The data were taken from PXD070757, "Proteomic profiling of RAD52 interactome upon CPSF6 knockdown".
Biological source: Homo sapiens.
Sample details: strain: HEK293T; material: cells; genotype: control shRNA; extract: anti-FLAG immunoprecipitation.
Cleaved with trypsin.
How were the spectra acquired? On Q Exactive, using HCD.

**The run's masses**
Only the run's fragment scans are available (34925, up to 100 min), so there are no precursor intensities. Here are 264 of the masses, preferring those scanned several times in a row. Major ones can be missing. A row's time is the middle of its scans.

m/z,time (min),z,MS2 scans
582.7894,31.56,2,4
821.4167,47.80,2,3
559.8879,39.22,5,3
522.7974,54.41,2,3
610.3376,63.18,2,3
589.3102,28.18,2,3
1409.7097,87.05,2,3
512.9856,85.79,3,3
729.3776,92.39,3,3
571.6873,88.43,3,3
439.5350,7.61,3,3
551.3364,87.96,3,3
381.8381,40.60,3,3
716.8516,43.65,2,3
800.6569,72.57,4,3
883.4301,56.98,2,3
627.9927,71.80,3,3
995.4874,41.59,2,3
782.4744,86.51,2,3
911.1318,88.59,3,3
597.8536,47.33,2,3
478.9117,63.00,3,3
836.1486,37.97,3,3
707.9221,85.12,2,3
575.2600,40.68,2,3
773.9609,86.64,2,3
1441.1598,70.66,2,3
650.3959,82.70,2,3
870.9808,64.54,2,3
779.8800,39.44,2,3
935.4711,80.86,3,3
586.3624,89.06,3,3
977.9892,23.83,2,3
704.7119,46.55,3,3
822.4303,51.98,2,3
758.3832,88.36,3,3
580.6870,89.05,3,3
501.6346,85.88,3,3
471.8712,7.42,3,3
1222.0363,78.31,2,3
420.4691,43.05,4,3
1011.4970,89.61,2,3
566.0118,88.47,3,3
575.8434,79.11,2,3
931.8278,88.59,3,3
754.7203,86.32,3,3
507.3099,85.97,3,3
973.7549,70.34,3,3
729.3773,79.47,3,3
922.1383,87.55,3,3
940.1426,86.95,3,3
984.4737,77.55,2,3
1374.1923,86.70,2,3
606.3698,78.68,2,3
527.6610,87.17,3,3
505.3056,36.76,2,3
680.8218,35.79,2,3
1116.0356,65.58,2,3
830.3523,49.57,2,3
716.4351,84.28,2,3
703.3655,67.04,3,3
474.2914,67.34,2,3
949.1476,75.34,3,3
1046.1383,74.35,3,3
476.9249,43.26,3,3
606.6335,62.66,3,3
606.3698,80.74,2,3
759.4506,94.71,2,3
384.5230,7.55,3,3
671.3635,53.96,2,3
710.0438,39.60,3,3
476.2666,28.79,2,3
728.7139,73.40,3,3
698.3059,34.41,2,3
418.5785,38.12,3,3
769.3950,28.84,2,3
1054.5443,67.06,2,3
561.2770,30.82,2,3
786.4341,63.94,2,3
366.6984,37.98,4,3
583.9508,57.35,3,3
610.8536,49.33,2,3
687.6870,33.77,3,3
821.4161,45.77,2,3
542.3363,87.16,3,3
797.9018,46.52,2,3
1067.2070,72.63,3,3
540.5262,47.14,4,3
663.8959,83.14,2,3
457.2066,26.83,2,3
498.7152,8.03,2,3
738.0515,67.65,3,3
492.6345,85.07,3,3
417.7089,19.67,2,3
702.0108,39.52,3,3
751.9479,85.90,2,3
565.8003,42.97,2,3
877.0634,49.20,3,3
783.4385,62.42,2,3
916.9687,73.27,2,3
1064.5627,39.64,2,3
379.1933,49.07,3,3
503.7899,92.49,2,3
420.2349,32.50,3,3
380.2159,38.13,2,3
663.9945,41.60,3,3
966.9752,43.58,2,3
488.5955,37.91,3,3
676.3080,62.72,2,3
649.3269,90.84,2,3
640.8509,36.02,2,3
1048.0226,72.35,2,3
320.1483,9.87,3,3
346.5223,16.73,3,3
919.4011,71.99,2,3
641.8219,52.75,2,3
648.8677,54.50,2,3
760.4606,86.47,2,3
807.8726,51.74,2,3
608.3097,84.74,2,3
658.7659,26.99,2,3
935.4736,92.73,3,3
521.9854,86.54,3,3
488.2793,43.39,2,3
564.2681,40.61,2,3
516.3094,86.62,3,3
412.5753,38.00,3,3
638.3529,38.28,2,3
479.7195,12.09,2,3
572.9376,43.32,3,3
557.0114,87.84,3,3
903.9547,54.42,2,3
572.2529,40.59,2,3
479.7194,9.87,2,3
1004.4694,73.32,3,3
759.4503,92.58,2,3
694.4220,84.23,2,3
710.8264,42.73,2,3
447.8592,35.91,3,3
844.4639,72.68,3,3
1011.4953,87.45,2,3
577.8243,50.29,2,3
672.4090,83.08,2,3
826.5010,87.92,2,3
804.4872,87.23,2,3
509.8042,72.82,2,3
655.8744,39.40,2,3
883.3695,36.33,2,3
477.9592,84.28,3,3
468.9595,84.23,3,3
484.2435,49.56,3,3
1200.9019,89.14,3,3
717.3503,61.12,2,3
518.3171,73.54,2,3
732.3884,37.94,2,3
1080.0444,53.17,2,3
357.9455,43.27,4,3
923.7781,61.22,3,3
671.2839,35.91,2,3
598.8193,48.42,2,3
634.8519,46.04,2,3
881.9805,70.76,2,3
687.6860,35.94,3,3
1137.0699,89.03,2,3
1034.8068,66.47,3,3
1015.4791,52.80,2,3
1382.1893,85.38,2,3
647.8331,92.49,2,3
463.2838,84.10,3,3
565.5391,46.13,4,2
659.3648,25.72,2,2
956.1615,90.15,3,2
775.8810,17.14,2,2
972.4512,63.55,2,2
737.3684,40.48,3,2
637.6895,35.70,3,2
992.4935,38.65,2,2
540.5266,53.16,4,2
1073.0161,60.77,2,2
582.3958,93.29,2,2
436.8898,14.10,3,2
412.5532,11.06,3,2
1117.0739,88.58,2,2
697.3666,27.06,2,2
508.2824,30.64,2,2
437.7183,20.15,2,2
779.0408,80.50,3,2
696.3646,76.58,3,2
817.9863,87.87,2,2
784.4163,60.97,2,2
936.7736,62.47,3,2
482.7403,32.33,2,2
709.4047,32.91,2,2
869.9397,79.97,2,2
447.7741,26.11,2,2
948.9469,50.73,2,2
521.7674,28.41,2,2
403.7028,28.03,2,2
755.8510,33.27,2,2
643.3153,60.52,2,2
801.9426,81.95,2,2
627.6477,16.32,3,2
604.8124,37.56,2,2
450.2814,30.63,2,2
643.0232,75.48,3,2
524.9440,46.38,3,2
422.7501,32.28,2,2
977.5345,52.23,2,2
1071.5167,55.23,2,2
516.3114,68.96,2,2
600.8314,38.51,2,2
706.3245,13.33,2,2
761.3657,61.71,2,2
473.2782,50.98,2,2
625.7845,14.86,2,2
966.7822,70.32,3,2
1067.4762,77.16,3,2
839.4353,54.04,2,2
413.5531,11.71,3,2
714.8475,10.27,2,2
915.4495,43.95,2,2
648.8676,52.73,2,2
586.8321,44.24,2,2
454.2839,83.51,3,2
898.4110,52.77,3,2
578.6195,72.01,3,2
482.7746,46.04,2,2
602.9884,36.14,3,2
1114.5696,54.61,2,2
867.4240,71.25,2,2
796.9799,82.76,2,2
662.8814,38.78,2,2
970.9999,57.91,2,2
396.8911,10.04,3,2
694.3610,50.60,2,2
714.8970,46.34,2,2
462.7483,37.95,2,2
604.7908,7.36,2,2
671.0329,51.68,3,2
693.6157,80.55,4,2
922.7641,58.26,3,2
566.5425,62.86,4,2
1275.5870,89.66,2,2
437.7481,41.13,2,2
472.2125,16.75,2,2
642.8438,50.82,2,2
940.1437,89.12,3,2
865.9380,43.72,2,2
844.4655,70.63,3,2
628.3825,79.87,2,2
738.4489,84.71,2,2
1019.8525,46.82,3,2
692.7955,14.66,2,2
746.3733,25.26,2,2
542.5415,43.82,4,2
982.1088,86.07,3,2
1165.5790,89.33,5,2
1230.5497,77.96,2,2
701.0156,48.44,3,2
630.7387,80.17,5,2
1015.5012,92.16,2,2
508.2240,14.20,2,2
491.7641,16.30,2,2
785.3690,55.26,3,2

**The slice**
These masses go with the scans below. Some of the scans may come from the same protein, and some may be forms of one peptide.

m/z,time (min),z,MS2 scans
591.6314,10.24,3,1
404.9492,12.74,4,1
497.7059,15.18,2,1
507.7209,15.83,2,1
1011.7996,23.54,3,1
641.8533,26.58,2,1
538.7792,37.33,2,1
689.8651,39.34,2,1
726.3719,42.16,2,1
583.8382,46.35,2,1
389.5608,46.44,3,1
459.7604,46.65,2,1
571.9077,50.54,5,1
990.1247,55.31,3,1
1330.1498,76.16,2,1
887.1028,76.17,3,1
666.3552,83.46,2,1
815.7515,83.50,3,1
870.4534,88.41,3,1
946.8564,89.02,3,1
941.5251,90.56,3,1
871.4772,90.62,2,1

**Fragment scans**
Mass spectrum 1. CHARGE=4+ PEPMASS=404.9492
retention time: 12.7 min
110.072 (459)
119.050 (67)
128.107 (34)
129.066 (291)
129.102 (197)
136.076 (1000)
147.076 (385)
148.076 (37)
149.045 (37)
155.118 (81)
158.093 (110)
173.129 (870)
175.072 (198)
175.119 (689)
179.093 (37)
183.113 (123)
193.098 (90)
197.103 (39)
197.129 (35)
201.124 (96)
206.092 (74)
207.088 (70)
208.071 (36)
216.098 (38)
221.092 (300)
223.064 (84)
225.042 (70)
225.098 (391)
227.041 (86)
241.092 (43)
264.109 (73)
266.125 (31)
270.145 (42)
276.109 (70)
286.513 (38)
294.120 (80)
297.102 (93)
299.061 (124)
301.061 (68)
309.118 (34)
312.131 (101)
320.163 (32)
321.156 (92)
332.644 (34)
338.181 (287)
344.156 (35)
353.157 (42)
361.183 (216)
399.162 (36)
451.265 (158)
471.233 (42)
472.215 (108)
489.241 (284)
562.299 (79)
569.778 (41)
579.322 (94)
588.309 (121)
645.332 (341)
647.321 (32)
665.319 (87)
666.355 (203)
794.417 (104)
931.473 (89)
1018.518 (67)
Candidates, best first:
- SSLSSHSHQSQIYR [high]
From: Protein transport protein Sec16A (SEC16A, O15027)
Assigned peaks: immonium H at 110.072; immonium Y at 136.076; a2 at 147.076; y1-NH3 at 158.093; int(SL-CO) at 173.129; b2 at 175.072; y1 at 175.119; int(SL-H2O) at 183.113; int(SH-CO) at 197.103; int(SL) at 201.124; int(SH-H2O) at 207.088; int(QS) at 216.098; int(SH) at 225.098; int(HQ) at 266.125; b3-H2O at 270.145; int(SSH-H2O) at 294.120; int(SSH) at 312.131; y2-NH3 at 321.156; y2 at 338.181; int(QSQ) at 344.156; int(SHQ) at 353.157; int(SSHS) at 399.162; y3 at 451.265; y4-NH3 at 562.299; y9-NH3^2 at 569.778; y4 at 579.322; y11^2 at 665.319; y5 at 666.355; y6 at 794.417; y7 at 931.473; y8 at 1018.518

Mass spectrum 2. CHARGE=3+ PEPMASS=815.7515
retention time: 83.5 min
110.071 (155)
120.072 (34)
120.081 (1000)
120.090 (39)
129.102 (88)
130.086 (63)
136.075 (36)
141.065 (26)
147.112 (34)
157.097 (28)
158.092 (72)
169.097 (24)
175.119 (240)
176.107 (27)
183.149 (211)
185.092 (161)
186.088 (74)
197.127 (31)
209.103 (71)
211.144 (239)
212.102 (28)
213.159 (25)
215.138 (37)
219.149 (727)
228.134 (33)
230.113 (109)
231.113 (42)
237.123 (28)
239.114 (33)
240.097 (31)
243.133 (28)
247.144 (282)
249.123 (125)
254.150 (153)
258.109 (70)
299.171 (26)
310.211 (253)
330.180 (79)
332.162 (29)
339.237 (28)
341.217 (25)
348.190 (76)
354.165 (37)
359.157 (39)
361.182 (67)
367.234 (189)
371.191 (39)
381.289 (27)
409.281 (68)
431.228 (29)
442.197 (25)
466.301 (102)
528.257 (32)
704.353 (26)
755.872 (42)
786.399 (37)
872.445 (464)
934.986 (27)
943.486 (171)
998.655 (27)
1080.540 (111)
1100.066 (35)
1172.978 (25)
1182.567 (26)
Candidates, best first:
- VFTTQELVQAFTHAPATLEADR [fairly high]
From: Activator of 90 kDa heat shock protein ATPase homolog 1 (AHSA1, O95433)
Assigned peaks: immonium H at 110.071; immonium F at 120.081; y1-NH3 at 158.092; int(AP) at 169.097; y1 at 175.119; int(TL-H2O) at 197.127; int(HA) at 209.103; int(TQ-H2O) at 212.102; int(LV) at 213.159; int(TL) at 215.138; a2 at 219.149; int(VQ) at 228.134; int(TQ) at 230.113; int(FT-H2O) at 231.113; int(TH) at 239.114; int(QE-H2O) at 240.097; int(EL) at 243.133; b2 at 247.144; int(FT) at 249.123; int(QE) at 258.109; int(VQA) at 299.171; b3-H2O at 330.180; int(LVQ) at 341.217; b3 at 348.190; int(TQE) at 359.157; y3 at 361.182; int(QEL) at 371.191; b4-H2O at 431.228; y6 at 704.353; y14-NH3^2 at 755.872; y8 at 872.445; y17^2 at 934.986; y9 at 943.486; y10 at 1080.540; y20^2 at 1100.066

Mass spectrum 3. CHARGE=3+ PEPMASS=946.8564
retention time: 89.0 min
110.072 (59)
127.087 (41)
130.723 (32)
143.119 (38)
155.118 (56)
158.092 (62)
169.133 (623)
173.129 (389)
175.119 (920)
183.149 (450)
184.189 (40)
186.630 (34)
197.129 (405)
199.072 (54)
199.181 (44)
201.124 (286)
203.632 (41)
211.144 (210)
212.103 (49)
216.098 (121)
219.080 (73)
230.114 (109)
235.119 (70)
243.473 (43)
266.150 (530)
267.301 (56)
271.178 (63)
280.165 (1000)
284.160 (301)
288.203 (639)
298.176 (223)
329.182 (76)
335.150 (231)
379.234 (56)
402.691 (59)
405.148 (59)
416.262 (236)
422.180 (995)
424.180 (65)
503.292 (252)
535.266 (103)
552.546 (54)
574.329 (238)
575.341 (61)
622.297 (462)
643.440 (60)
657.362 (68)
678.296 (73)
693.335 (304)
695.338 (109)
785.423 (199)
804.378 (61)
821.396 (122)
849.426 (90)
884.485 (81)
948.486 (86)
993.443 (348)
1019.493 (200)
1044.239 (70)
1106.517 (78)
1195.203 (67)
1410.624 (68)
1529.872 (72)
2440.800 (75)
Candidates, best first:
- SILTQPHLYSPVLISQLVQM(ox)ASQLR [fairly high]
From: Protein transport protein Sec16A (SEC16A, O15027)
Assigned peaks: immonium H at 110.072; y1-NH3 at 158.092; a2 at 173.129; y1 at 175.119; b2 at 201.124; int(SPV-H2O) at 266.150; y2-NH3 at 271.178; int(SPV) at 284.160; y2 at 288.203; int(ISQ) at 329.182; y3 at 416.262; y4 at 503.292; y5 at 574.329; y7-CH4SO at 785.423; y7 at 849.426; y16-H2O^2 at 884.485; y8 at 948.486

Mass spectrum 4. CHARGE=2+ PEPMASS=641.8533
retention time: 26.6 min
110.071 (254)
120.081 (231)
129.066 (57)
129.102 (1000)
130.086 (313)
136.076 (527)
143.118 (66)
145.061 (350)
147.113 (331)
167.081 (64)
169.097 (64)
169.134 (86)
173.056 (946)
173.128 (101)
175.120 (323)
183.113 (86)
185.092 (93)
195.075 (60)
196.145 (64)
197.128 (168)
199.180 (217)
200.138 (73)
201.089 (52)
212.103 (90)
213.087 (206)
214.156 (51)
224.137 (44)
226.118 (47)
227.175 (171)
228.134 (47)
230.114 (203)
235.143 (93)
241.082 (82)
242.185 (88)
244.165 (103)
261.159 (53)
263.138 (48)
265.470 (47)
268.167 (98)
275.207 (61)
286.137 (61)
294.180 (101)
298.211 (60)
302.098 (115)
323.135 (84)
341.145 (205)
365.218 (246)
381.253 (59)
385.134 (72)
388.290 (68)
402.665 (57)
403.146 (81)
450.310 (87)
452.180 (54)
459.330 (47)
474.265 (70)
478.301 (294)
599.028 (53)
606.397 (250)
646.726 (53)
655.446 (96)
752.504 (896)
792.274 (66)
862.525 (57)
Candidates, best first:
- (carb)-EETQPPVALKK [fairly high]
From: SERPINE1 mRNA-binding protein 1 (SERBP1, Q8NC51)
Assigned peaks: y1-H2O at 129.102; y1-NH3 at 130.086; a1 at 145.061; y1 at 147.113; b1 at 173.056; int(PVA) at 268.167; y2 at 275.207; int(PPV) at 294.180; b2 at 302.098; int(PPVA) at 365.218; b3-H2O at 385.134; y3 at 388.290; b3 at 403.146; y4 at 459.330; int(PPVAL) at 478.301; int(PPVALK) at 606.397; y6 at 655.446; y7 at 752.504

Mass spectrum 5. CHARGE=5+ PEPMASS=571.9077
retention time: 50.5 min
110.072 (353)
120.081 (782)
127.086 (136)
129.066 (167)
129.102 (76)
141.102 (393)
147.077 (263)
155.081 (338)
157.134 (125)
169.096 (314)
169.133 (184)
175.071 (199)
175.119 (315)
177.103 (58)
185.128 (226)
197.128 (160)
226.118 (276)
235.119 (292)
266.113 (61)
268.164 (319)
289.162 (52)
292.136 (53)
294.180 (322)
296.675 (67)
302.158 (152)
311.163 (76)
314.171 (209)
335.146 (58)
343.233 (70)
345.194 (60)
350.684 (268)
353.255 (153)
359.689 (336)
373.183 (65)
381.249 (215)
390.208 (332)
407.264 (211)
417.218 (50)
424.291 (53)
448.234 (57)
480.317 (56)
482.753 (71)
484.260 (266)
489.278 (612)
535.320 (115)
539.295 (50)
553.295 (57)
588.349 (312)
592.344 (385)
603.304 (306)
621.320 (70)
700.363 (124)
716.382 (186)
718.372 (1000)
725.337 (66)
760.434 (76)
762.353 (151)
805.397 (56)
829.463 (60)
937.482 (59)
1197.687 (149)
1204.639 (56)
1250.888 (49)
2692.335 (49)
Candidates, best first:
- SSPPVLQGPAPAGFSQHPGLLVPHTHAR [fairly high]
From: Protein transport protein Sec16A (SEC16A, O15027)
Assigned peaks: immonium H at 110.072; immonium F at 120.081; a2 at 147.077; b2 at 175.071; y1 at 175.119; int(GPA) at 226.118; int(PGL) at 268.164; int(PPV) at 294.180; y5-H2O^2 at 302.158; y5^2 at 311.163; y6-H2O^2 at 350.684; y6^2 at 359.689; int(PAGF) at 373.183; int(PGLL) at 381.249; int(PPVL) at 407.264; int(PGLLV) at 480.317; y4 at 484.260; int(PPVLQ) at 535.320; int(PPVLQG) at 592.344; y5-H2O at 603.304; y5 at 621.320; y6-H2O at 700.363; y21^3 at 716.382; y6 at 718.372; y11 at 1197.687

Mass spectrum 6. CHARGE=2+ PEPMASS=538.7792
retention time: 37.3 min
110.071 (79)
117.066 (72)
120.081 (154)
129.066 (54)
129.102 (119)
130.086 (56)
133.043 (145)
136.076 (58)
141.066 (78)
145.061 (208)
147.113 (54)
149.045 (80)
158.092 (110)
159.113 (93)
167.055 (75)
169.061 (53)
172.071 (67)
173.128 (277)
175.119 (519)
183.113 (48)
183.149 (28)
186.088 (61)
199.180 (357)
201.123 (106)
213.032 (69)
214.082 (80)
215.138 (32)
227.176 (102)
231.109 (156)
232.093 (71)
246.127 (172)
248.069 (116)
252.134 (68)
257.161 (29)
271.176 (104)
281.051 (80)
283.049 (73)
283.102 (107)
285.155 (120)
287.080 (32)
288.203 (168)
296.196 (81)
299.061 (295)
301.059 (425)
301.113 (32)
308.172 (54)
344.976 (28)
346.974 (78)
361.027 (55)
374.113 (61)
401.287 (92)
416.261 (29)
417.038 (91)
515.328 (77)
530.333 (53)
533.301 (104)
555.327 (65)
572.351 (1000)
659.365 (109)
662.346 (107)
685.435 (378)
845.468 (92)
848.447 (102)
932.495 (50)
Candidates, best first:
- SGSC(cam)IGNLIR [high]
From: DNA replication ATP-dependent helicase/nuclease DNA2 (DNA2, P51530)
Assigned peaks: a2 at 117.066; immonium C(cam) at 133.043; b2 at 145.061; y1-NH3 at 158.092; y1 at 175.119; b3-H2O at 214.082; b3 at 232.093; y2-NH3 at 271.176; int(IGN) at 285.155; y2 at 288.203; b4-H2O at 374.113; y3 at 401.287; y4 at 515.328; y5-NH3 at 555.327; y5 at 572.351; y6 at 685.435; y7 at 845.468; y8 at 932.495

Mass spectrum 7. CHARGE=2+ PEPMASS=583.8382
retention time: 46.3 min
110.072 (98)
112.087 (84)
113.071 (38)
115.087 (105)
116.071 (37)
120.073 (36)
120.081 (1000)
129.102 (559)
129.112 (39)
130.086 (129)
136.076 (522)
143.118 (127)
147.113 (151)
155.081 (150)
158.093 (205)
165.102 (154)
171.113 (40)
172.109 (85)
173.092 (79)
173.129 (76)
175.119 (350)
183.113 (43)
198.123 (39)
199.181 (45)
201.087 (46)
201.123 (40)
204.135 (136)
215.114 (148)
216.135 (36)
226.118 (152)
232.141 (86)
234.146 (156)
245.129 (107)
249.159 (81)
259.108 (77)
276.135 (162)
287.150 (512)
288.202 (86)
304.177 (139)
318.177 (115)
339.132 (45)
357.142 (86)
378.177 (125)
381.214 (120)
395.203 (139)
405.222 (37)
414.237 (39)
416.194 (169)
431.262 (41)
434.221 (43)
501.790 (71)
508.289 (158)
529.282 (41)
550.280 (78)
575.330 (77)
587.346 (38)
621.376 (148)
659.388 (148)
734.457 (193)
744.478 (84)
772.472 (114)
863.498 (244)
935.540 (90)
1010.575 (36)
Candidates, best first:
- FRELLLYGR [high]
From: Protein transport protein Sec16A (SEC16A, O15027)
Assigned peaks: immonium R-NH3 at 112.087; immonium F at 120.081; immonium Y at 136.076; y1-NH3 at 158.093; y1 at 175.119; y2-NH3 at 215.114; y2 at 232.141; b2-NH3 at 287.150; b2 at 304.177; y3-NH3 at 378.177; y3 at 395.203; a3 at 405.222; b3-NH3 at 416.194; y8-NH3^2 at 501.790; y4 at 508.289; b4-NH3 at 529.282; prec-NH3^2 at 575.330; y5 at 621.376; b5 at 659.388; y6 at 734.457; a6 at 744.478; b6 at 772.472; y7 at 863.498; b7 at 935.540

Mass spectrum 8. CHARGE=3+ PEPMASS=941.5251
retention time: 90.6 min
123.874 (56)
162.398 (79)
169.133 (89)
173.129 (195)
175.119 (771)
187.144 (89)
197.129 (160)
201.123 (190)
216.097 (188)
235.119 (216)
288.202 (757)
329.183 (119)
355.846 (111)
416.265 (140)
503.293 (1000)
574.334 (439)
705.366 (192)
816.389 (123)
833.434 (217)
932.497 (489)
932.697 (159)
Relative to scan 3, this peptide measures about 15.99 Da lighter. Shared peaks include that scan's b2, y1, y2, y3, y4 and y5. Shifted by that mass: that scan's y7 to 833.434, y8 to 932.497.
Candidates, best first:
- SILTQPHLYSPVLISQLVQMASQLR [fairly high]
From: Protein transport protein Sec16A (SEC16A, O15027)
Assigned peaks: int(PV-CO) at 169.133; a2 at 173.129; y1 at 175.119; int(PV) at 197.129; b2 at 201.123; int(SQ) at 216.097; int(PH) at 235.119; y2 at 288.202; int(ISQ) at 329.183; y3 at 416.265; y4 at 503.293; y5 at 574.334; y6 at 705.366; y7 at 833.434; y8 at 932.497

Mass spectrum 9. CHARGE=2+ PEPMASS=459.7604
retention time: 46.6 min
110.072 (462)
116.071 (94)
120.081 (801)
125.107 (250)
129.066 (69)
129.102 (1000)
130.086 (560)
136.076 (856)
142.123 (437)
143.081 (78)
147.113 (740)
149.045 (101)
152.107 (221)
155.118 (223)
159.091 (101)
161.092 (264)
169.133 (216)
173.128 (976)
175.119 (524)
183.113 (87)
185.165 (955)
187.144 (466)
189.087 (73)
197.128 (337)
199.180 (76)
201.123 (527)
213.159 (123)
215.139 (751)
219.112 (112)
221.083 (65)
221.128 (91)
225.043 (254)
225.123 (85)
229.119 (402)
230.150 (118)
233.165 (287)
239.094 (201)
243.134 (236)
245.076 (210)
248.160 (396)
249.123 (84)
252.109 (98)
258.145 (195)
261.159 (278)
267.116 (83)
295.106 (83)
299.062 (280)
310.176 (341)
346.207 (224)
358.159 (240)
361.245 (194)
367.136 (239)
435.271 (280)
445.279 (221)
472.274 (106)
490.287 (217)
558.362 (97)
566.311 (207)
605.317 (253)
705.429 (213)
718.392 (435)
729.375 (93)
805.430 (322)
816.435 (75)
Candidates, best first:
- LSLDELTK [high]
From: Ubiquitin carboxyl-terminal hydrolase 24 (USP24, Q9UPU5)
Assigned peaks: y1-H2O at 129.102; y1-NH3 at 130.086; y1 at 147.113; a2 at 173.128; b2-H2O at 183.113; b2 at 201.123; y2-H2O at 230.150; y2 at 248.160; int(LDE) at 358.159; y3 at 361.245; y4-H2O at 472.274; y4 at 490.287; y5 at 605.317; y6 at 718.392; y7 at 805.430

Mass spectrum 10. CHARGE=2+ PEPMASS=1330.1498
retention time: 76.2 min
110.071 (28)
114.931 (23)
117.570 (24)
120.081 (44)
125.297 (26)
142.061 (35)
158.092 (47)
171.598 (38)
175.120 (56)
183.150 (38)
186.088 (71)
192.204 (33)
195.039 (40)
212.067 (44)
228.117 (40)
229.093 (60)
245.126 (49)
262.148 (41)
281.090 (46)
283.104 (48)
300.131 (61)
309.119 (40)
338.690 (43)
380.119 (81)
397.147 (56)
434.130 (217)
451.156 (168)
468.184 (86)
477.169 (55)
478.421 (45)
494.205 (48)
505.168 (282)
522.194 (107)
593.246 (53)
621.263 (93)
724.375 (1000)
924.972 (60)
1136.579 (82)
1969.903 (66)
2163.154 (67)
Candidates, best first:
- ANNNAAVAPTTC(cam)PLQPVTDPFAFSR [fairly high]
From: Protein transport protein Sec16A (SEC16A, O15027)
Assigned peaks: immonium F at 120.081; a2 at 158.092; y1 at 175.120; b2 at 186.088; int(NN) at 229.093; y2-NH3 at 245.126; b3-NH3 at 283.104; b3 at 300.131; b4-NH3 at 397.147; b5-NH3 at 468.184; y6 at 724.375; y10 at 1136.579

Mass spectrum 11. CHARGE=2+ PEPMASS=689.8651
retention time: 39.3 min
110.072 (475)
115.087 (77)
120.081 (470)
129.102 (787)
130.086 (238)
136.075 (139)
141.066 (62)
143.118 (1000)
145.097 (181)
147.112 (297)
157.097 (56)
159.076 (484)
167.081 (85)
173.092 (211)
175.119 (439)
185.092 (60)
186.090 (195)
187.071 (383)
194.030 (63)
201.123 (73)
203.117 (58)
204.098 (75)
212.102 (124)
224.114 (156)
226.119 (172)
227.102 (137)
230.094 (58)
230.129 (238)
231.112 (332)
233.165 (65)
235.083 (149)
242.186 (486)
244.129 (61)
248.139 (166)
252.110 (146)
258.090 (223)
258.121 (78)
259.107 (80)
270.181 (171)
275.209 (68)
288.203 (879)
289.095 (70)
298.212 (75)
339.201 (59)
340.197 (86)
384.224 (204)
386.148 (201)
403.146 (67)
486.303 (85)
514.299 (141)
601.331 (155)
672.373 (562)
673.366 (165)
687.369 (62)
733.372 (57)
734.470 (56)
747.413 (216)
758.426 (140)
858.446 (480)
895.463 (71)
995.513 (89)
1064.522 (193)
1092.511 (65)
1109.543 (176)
Candidates, best first:
- (cam)-IVNHWASPELR [medium]
From: Protein transport protein Sec16A (SEC16A, O15027), if the peptide is right
Assigned peaks: immonium H at 110.072; int(AS-H2O) at 141.066; a1 at 143.118; int(SP-CO) at 157.097; int(AS) at 159.076; int(SP-H2O) at 167.081; y1 at 175.119; int(SP) at 185.092; int(NH-CO) at 224.114; int(PE) at 227.102; int(WA-CO) at 230.129; a2 at 242.186; int(NH) at 252.110; int(WA) at 258.121; b2 at 270.181; y2 at 288.203; b3 at 384.224; y4 at 514.299; y5 at 601.331; y6 at 672.373; y7 at 858.446; y8 at 995.513; y9 at 1109.543

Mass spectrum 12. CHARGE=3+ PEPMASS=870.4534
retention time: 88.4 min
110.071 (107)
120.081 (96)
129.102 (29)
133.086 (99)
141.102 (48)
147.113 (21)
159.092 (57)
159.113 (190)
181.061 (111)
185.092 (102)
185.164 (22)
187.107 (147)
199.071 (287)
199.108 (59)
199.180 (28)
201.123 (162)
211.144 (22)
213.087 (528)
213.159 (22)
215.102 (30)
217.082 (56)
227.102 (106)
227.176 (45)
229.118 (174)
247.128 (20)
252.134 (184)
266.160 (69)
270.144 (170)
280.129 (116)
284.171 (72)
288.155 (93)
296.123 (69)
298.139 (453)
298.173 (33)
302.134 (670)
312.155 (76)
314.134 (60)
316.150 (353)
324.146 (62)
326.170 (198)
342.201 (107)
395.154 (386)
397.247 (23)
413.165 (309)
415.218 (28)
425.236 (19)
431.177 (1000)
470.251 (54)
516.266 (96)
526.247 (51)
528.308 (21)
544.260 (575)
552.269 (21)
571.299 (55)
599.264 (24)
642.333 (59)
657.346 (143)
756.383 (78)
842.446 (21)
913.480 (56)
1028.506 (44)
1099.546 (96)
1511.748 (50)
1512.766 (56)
Candidates, best first: unknown

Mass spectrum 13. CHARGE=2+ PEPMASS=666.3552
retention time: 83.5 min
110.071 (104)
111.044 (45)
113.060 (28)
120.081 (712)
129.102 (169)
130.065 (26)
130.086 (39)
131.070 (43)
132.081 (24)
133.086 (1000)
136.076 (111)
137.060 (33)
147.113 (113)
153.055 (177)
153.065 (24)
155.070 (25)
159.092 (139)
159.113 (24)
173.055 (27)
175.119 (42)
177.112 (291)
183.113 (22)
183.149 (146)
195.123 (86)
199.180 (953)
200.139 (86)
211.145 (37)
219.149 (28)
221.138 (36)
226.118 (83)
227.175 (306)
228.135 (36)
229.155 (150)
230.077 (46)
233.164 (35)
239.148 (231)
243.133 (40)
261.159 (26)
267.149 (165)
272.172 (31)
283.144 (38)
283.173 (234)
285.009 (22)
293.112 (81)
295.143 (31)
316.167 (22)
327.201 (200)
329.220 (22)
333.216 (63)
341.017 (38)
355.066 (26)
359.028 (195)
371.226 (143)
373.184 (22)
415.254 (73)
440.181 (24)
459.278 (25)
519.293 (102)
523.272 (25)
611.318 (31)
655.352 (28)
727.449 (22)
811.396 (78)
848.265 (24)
Candidates, best first:
- LIFFYEWSVK [medium]
From: Activator of 90 kDa heat shock protein ATPase homolog 1 (AHSA1, O95433), if the peptide is right
Assigned peaks: immonium F at 120.081; y1-H2O at 129.102; y1-NH3 at 130.086; immonium Y at 136.076; y1 at 147.113; immonium W at 159.092; a2 at 199.180; b2 at 227.175; y2-NH3 at 229.155; y3 at 333.216; int(WSV) at 373.184; int(FYE) at 440.181; y4 at 519.293; y6 at 811.396

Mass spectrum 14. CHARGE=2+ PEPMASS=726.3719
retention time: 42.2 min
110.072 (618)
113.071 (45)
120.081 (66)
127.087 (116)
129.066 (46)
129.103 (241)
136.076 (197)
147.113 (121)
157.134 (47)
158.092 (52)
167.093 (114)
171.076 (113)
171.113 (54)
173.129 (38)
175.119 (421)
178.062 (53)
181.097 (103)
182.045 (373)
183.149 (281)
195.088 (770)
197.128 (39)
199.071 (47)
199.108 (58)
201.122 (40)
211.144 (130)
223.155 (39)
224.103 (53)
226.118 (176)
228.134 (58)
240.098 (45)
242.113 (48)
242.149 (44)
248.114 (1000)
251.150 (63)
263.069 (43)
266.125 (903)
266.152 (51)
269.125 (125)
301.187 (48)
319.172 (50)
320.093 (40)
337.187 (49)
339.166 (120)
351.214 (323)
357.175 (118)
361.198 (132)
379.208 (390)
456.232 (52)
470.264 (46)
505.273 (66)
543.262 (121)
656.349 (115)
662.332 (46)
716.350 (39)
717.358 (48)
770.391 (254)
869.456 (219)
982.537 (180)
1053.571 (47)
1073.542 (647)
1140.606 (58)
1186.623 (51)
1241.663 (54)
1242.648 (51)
Candidates, best first:
- HGAIPVTNLMAGDR [fairly high]
From: DNA replication ATP-dependent helicase/nuclease DNA2 (DNA2, P51530)
Assigned peaks: immonium H at 110.072; int(GA) at 129.066; y1-NH3 at 158.092; a2 at 167.093; int(VT-CO) at 173.129; y1 at 175.119; int(IP-CO) at 183.149; b2 at 195.088; int(PV) at 197.128; int(VT) at 201.122; int(IP) at 211.144; int(NL) at 228.134; int(GAI) at 242.149; b3-H2O at 248.114; b3 at 266.125; a4 at 351.214; b4-H2O at 361.198; b4 at 379.208; int(PVTNLM) at 656.349; y6 at 662.332; y10 at 1073.542; y11 at 1186.623

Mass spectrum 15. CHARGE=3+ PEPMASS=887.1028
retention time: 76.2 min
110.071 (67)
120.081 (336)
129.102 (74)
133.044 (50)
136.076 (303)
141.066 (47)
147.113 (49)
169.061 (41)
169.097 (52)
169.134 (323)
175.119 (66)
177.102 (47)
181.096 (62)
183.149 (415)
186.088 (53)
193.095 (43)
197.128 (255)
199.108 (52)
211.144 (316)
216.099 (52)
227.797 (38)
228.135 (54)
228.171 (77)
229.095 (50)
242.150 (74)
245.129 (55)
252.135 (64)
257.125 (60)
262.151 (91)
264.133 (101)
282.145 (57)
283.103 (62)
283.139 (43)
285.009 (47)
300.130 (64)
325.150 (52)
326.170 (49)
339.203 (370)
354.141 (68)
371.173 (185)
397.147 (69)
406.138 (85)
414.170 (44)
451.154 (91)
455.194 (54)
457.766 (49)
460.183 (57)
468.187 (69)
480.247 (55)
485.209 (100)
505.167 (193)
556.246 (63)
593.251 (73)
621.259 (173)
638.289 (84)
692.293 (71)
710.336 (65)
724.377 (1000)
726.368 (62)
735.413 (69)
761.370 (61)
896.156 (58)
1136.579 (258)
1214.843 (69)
Same neutral mass as scan 10, in a different charge state and at about the same time. Shared peaks include that scan's b2, b3, y1, y6 and y10.
Candidates, best first:
- ANNNAAVAPTTC(cam)PLQPVTDPFAFSR [fairly high]
From: Protein transport protein Sec16A (SEC16A, O15027)
Assigned peaks: immonium F at 120.081; immonium C(cam) at 133.044; b2-NH3 at 169.061; y1 at 175.119; b2 at 186.088; int(AAV) at 242.150; int(NAA) at 257.125; y2 at 262.151; b3-NH3 at 283.103; b3 at 300.130; int(PLQ) at 339.203; int(C(cam)PL) at 371.173; b4-NH3 at 397.147; b4 at 414.170; int(PTTC(cam)) at 460.183; b5-NH3 at 468.187; b5 at 485.209; b6 at 556.246; b7-NH3 at 638.289; y6 at 724.377; y10 at 1136.579

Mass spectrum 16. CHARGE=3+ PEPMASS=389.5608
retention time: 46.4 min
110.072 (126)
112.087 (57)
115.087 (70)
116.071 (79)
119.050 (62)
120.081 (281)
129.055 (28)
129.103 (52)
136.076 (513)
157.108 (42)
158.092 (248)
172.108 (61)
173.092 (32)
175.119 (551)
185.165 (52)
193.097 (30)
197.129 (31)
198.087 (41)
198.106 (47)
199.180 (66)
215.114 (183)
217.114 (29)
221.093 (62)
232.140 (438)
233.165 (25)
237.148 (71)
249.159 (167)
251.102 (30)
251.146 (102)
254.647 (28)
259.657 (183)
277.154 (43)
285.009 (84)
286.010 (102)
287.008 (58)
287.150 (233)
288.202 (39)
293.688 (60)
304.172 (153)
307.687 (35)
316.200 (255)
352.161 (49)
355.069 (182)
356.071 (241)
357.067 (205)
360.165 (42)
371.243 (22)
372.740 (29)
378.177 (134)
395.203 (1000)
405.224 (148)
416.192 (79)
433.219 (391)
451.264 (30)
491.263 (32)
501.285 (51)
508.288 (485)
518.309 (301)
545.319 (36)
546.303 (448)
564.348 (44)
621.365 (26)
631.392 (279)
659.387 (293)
Same neutral mass as scan 7, in a different charge state and at about the same time. Shared peaks include scan 7's b5, y1, y2, y3, y4 and y5.
Candidates, best first:
- FRELLLYGR [high]
From: Protein transport protein Sec16A (SEC16A, O15027)
Assigned peaks: immonium R-NH3 at 112.087; immonium F at 120.081; immonium Y at 136.076; y1-H2O at 157.108; y1-NH3 at 158.092; y1 at 175.119; int(YG-CO) at 193.097; y3^2 at 198.106; y2-NH3 at 215.114; b3^2 at 217.114; int(YG) at 221.093; y2 at 232.140; int(LY-CO) at 249.159; y4^2 at 254.647; int(LY) at 277.154; b2-NH3 at 287.150; y3-NH3 at 378.177; y3 at 395.203; a3 at 405.224; b3-NH3 at 416.192; b3 at 433.219; y4-NH3 at 491.263; y4 at 508.288; a4 at 518.309; b4 at 546.303; y5 at 621.365; a5 at 631.392; b5 at 659.387

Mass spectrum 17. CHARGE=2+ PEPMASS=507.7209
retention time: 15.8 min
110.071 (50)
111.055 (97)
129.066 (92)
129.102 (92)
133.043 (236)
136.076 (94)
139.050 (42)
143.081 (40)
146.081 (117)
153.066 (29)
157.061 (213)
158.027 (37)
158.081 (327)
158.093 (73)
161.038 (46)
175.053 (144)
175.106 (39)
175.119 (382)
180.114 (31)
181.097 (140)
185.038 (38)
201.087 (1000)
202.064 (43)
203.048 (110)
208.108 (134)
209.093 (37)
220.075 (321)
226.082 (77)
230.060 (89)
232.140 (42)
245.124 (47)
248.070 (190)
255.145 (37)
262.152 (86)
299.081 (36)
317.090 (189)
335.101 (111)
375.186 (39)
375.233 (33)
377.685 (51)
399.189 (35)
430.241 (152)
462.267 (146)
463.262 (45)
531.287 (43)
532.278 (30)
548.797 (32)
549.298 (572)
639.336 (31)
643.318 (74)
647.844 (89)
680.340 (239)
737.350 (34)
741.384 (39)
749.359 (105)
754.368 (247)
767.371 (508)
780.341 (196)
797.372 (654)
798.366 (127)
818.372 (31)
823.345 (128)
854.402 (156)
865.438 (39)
Candidates, best first:
- C(cam)SSMSSLSR [high]
From: Protein transport protein Sec16A (SEC16A, O15027)
Assigned peaks: a1 at 133.043; y1-NH3 at 158.093; y1 at 175.119; a2 at 220.075; b2-H2O at 230.060; y2-NH3 at 245.124; b2 at 248.070; y2 at 262.152; b3-H2O at 317.090; b3 at 335.101; y7-H2O^2 at 375.186; y3 at 375.233; y4 at 462.267; y5-H2O at 531.287; y5-NH3 at 532.278; y5 at 549.298; y6 at 680.340; y7-H2O at 749.359; y7 at 767.371; y8 at 854.402

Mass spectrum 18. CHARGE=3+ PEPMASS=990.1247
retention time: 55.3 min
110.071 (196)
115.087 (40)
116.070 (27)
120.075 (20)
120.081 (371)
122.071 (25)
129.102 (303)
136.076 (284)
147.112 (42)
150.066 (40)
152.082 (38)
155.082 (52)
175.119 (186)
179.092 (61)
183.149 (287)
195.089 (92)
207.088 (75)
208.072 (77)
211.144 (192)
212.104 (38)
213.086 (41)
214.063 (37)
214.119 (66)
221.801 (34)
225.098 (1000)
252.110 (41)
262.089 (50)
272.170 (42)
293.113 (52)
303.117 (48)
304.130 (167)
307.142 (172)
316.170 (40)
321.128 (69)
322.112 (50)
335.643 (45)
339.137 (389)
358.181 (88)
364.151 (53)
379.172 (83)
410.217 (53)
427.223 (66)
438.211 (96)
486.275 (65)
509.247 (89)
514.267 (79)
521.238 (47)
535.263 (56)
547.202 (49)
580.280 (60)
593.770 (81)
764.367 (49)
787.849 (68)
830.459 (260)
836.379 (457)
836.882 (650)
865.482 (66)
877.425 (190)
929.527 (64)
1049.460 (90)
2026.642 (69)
Candidates, best first:
- SHNVAAGSYEAPLPPGSFHGDFAYGTYR [fairly high]
From: Protein transport protein Sec16A (SEC16A, O15027)
Assigned peaks: immonium H at 110.071; immonium F at 120.081; immonium Y at 136.076; int(PG) at 155.082; y1 at 175.119; int(PL-CO) at 183.149; int(HG) at 195.089; b2-H2O at 207.088; int(PL) at 211.144; int(NV) at 214.119; b2 at 225.098; int(HN) at 252.110; int(YE) at 293.113; b3-H2O at 321.128; b3-NH3 at 322.112; b3 at 339.137; int(YEA) at 364.151; b4 at 438.211; b5 at 509.247; b6 at 580.280; y10^2 at 593.770; y14^2 at 787.849; y15^2 at 836.379; y15^2 iso1 at 836.882; y7 at 877.425; y9 at 1049.460

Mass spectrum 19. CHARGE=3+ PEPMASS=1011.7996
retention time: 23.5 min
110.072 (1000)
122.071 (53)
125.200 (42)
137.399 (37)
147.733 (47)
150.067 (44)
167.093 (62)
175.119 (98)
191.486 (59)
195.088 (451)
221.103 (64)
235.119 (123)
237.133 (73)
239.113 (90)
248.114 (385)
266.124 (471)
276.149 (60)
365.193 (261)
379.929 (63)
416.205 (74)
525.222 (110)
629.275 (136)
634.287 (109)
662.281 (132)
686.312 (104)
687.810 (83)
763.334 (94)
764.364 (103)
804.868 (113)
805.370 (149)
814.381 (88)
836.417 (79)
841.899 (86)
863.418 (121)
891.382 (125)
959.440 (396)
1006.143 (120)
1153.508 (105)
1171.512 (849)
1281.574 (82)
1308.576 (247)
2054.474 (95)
Candidates, best first:
- HGAVC(cam)HTGAPDATLHTVHPDSVSSSYSSR [fairly high]
From: Protein transport protein Sec16A (SEC16A, O15027)
Assigned peaks: immonium H at 110.072; a2 at 167.093; y1 at 175.119; b2 at 195.088; int(HT-H2O) at 221.103; int(HP) at 235.119; int(VH) at 237.133; int(HT) at 239.113; b3-H2O at 248.114; b3 at 266.124; b4 at 365.193; b5 at 525.222; b13-H2O^2 at 629.275; a6 at 634.287; b6 at 662.281; y6 at 686.312; b7 at 763.334; b16-H2O^2 at 804.868; b16-H2O^2 iso1 at 805.370; y15-H2O^2 at 814.381; b17^2 at 863.418; b9 at 891.382; y9 at 959.440; y11-H2O at 1153.508; y11 at 1171.512; y12 at 1308.576

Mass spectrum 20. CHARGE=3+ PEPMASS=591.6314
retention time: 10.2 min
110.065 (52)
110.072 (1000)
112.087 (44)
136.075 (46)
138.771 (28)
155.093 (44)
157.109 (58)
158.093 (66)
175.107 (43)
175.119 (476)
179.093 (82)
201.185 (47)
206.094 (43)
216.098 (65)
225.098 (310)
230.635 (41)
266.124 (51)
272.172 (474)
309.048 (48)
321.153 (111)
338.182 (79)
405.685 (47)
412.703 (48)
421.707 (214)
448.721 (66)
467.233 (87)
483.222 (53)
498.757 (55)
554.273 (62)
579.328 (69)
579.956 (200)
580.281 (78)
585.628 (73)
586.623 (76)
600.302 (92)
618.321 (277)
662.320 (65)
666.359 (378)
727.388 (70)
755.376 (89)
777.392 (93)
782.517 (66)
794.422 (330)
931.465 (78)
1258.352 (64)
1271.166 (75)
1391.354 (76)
Relative to scan 1, the neutral mass is about 156.10 Da heavier. The peaks in common include scan 1's y1, y2, y4, y5, y6 and y7.
Candidates, best first:
- RSSLSSHSHQSQIYR [high]
From: Protein transport protein Sec16A (SEC16A, O15027)
Assigned peaks: immonium H at 110.072; immonium R-NH3 at 112.087; immonium Y at 136.075; y1-H2O at 157.109; y1-NH3 at 158.093; y1 at 175.119; int(QS) at 216.098; int(SH) at 225.098; int(HQ) at 266.124; y2-NH3 at 321.153; y2 at 338.182; b8-H2O^2 at 412.703; b8^2 at 421.707; b10^2 at 554.273; y4 at 579.328; prec-H2O^3 at 585.628; b6-H2O at 600.302; b6 at 618.321; y5 at 666.359; a7 at 727.388; b7 at 755.376; y6-NH3 at 777.392; y6 at 794.422; y7 at 931.465

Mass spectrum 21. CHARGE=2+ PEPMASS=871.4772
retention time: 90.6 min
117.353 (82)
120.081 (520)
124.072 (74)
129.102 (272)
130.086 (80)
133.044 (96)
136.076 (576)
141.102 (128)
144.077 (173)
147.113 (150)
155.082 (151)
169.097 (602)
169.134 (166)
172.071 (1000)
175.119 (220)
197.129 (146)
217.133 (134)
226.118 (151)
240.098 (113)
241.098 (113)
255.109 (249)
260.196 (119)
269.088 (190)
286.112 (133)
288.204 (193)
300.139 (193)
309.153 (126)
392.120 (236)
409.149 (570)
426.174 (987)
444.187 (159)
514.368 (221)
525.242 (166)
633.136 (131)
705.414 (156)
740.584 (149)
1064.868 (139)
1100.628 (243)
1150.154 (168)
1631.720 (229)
Candidates, best first:
- (carb)-QNGTVVGTDIAELLLR [low]
From: Protein transport protein Sec16A (SEC16A, O15027), if the peptide is right
Assigned peaks: a1 at 144.077; b1 at 172.071; y1 at 175.119; b2-NH3 at 269.088; b2 at 286.112; y2 at 288.204; b4-H2O at 426.174; b4 at 444.187; y4 at 514.368; b5-H2O at 525.242; y10 at 1100.628

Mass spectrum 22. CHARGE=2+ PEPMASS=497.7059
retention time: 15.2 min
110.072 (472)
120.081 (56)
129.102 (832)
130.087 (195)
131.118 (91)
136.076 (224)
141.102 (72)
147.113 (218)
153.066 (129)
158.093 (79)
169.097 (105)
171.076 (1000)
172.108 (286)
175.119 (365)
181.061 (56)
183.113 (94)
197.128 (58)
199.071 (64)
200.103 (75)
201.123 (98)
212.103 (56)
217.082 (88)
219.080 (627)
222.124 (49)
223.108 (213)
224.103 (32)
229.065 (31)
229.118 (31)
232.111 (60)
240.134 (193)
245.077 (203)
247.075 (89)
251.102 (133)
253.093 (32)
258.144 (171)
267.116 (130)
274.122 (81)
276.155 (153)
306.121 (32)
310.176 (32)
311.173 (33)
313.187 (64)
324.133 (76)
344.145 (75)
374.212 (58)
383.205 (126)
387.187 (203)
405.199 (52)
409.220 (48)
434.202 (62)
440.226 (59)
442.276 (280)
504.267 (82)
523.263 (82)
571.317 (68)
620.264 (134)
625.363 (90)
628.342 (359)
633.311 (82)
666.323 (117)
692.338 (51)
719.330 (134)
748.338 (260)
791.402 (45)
Candidates, best first:
- DMDEVEEK [high]
From: Molybdopterin synthase catalytic subunit (MOCS2, O96007)
Assigned peaks: y1-H2O at 129.102; y1-NH3 at 130.087; y1 at 147.113; a2 at 219.080; b2-H2O at 229.065; b2 at 247.075; y2-H2O at 258.144; y2 at 276.155; int(DEV) at 344.145; y3-H2O at 387.187; y3 at 405.199; y4 at 504.267; y5 at 633.311; y6 at 748.338

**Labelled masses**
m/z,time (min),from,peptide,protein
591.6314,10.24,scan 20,RSSLSSHSHQSQIYR,SEC16A
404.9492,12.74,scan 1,SSLSSHSHQSQIYR,SEC16A
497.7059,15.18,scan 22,DMDEVEEK,MOCS2
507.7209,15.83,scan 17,C(cam)SSMSSLSR,SEC16A
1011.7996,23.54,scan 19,HGAVC(cam)HTGAPDATLHTVHPDSVSSSYSSR,SEC16A
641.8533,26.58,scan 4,(carb)-EETQPPVALKK,SERBP1
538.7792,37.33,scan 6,SGSC(cam)IGNLIR,DNA2
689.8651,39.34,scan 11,(cam)-IVNHWASPELR (uncertain),"SEC16A, if the peptide is right"
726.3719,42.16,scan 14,HGAIPVTNLMAGDR,DNA2
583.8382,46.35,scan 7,FRELLLYGR,SEC16A
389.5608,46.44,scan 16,FRELLLYGR,SEC16A
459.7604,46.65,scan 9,LSLDELTK,USP24
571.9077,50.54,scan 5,SSPPVLQGPAPAGFSQHPGLLVPHTHAR,SEC16A
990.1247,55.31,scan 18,SHNVAAGSYEAPLPPGSFHGDFAYGTYR,SEC16A
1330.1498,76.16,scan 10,ANNNAAVAPTTC(cam)PLQPVTDPFAFSR,SEC16A
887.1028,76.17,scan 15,ANNNAAVAPTTC(cam)PLQPVTDPFAFSR,SEC16A
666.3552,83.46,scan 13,LIFFYEWSVK (uncertain),"AHSA1, if the peptide is right"
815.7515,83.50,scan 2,VFTTQELVQAFTHAPATLEADR,AHSA1
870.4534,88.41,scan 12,unlabelled,-
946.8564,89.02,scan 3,SILTQPHLYSPVLISQLVQM(ox)ASQLR,SEC16A
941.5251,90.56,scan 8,SILTQPHLYSPVLISQLVQMASQLR,SEC16A
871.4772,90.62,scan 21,(carb)-QNGTVVGTDIAELLLR (only a guess),"SEC16A, if the peptide is right"

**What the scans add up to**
- Scans 1, 3, 5, 7, 8, 10, 15, 16, 17, 18, 19 and 20: 9 peptides of Protein transport protein Sec16A (SEC16A, O15027). These scans cover residues 35-59, 73-100, 500-528, 1367-1409, 1621-1629, 1832-1856 and 2293-2301 of its 2357 residues. Scans 11 and 21 may belong here too.
- Scans 6 and 14: 2 peptides of DNA replication ATP-dependent helicase/nuclease DNA2 (DNA2, P51530). These scans cover residues 475-484 and 504-517 of its 1060 residues.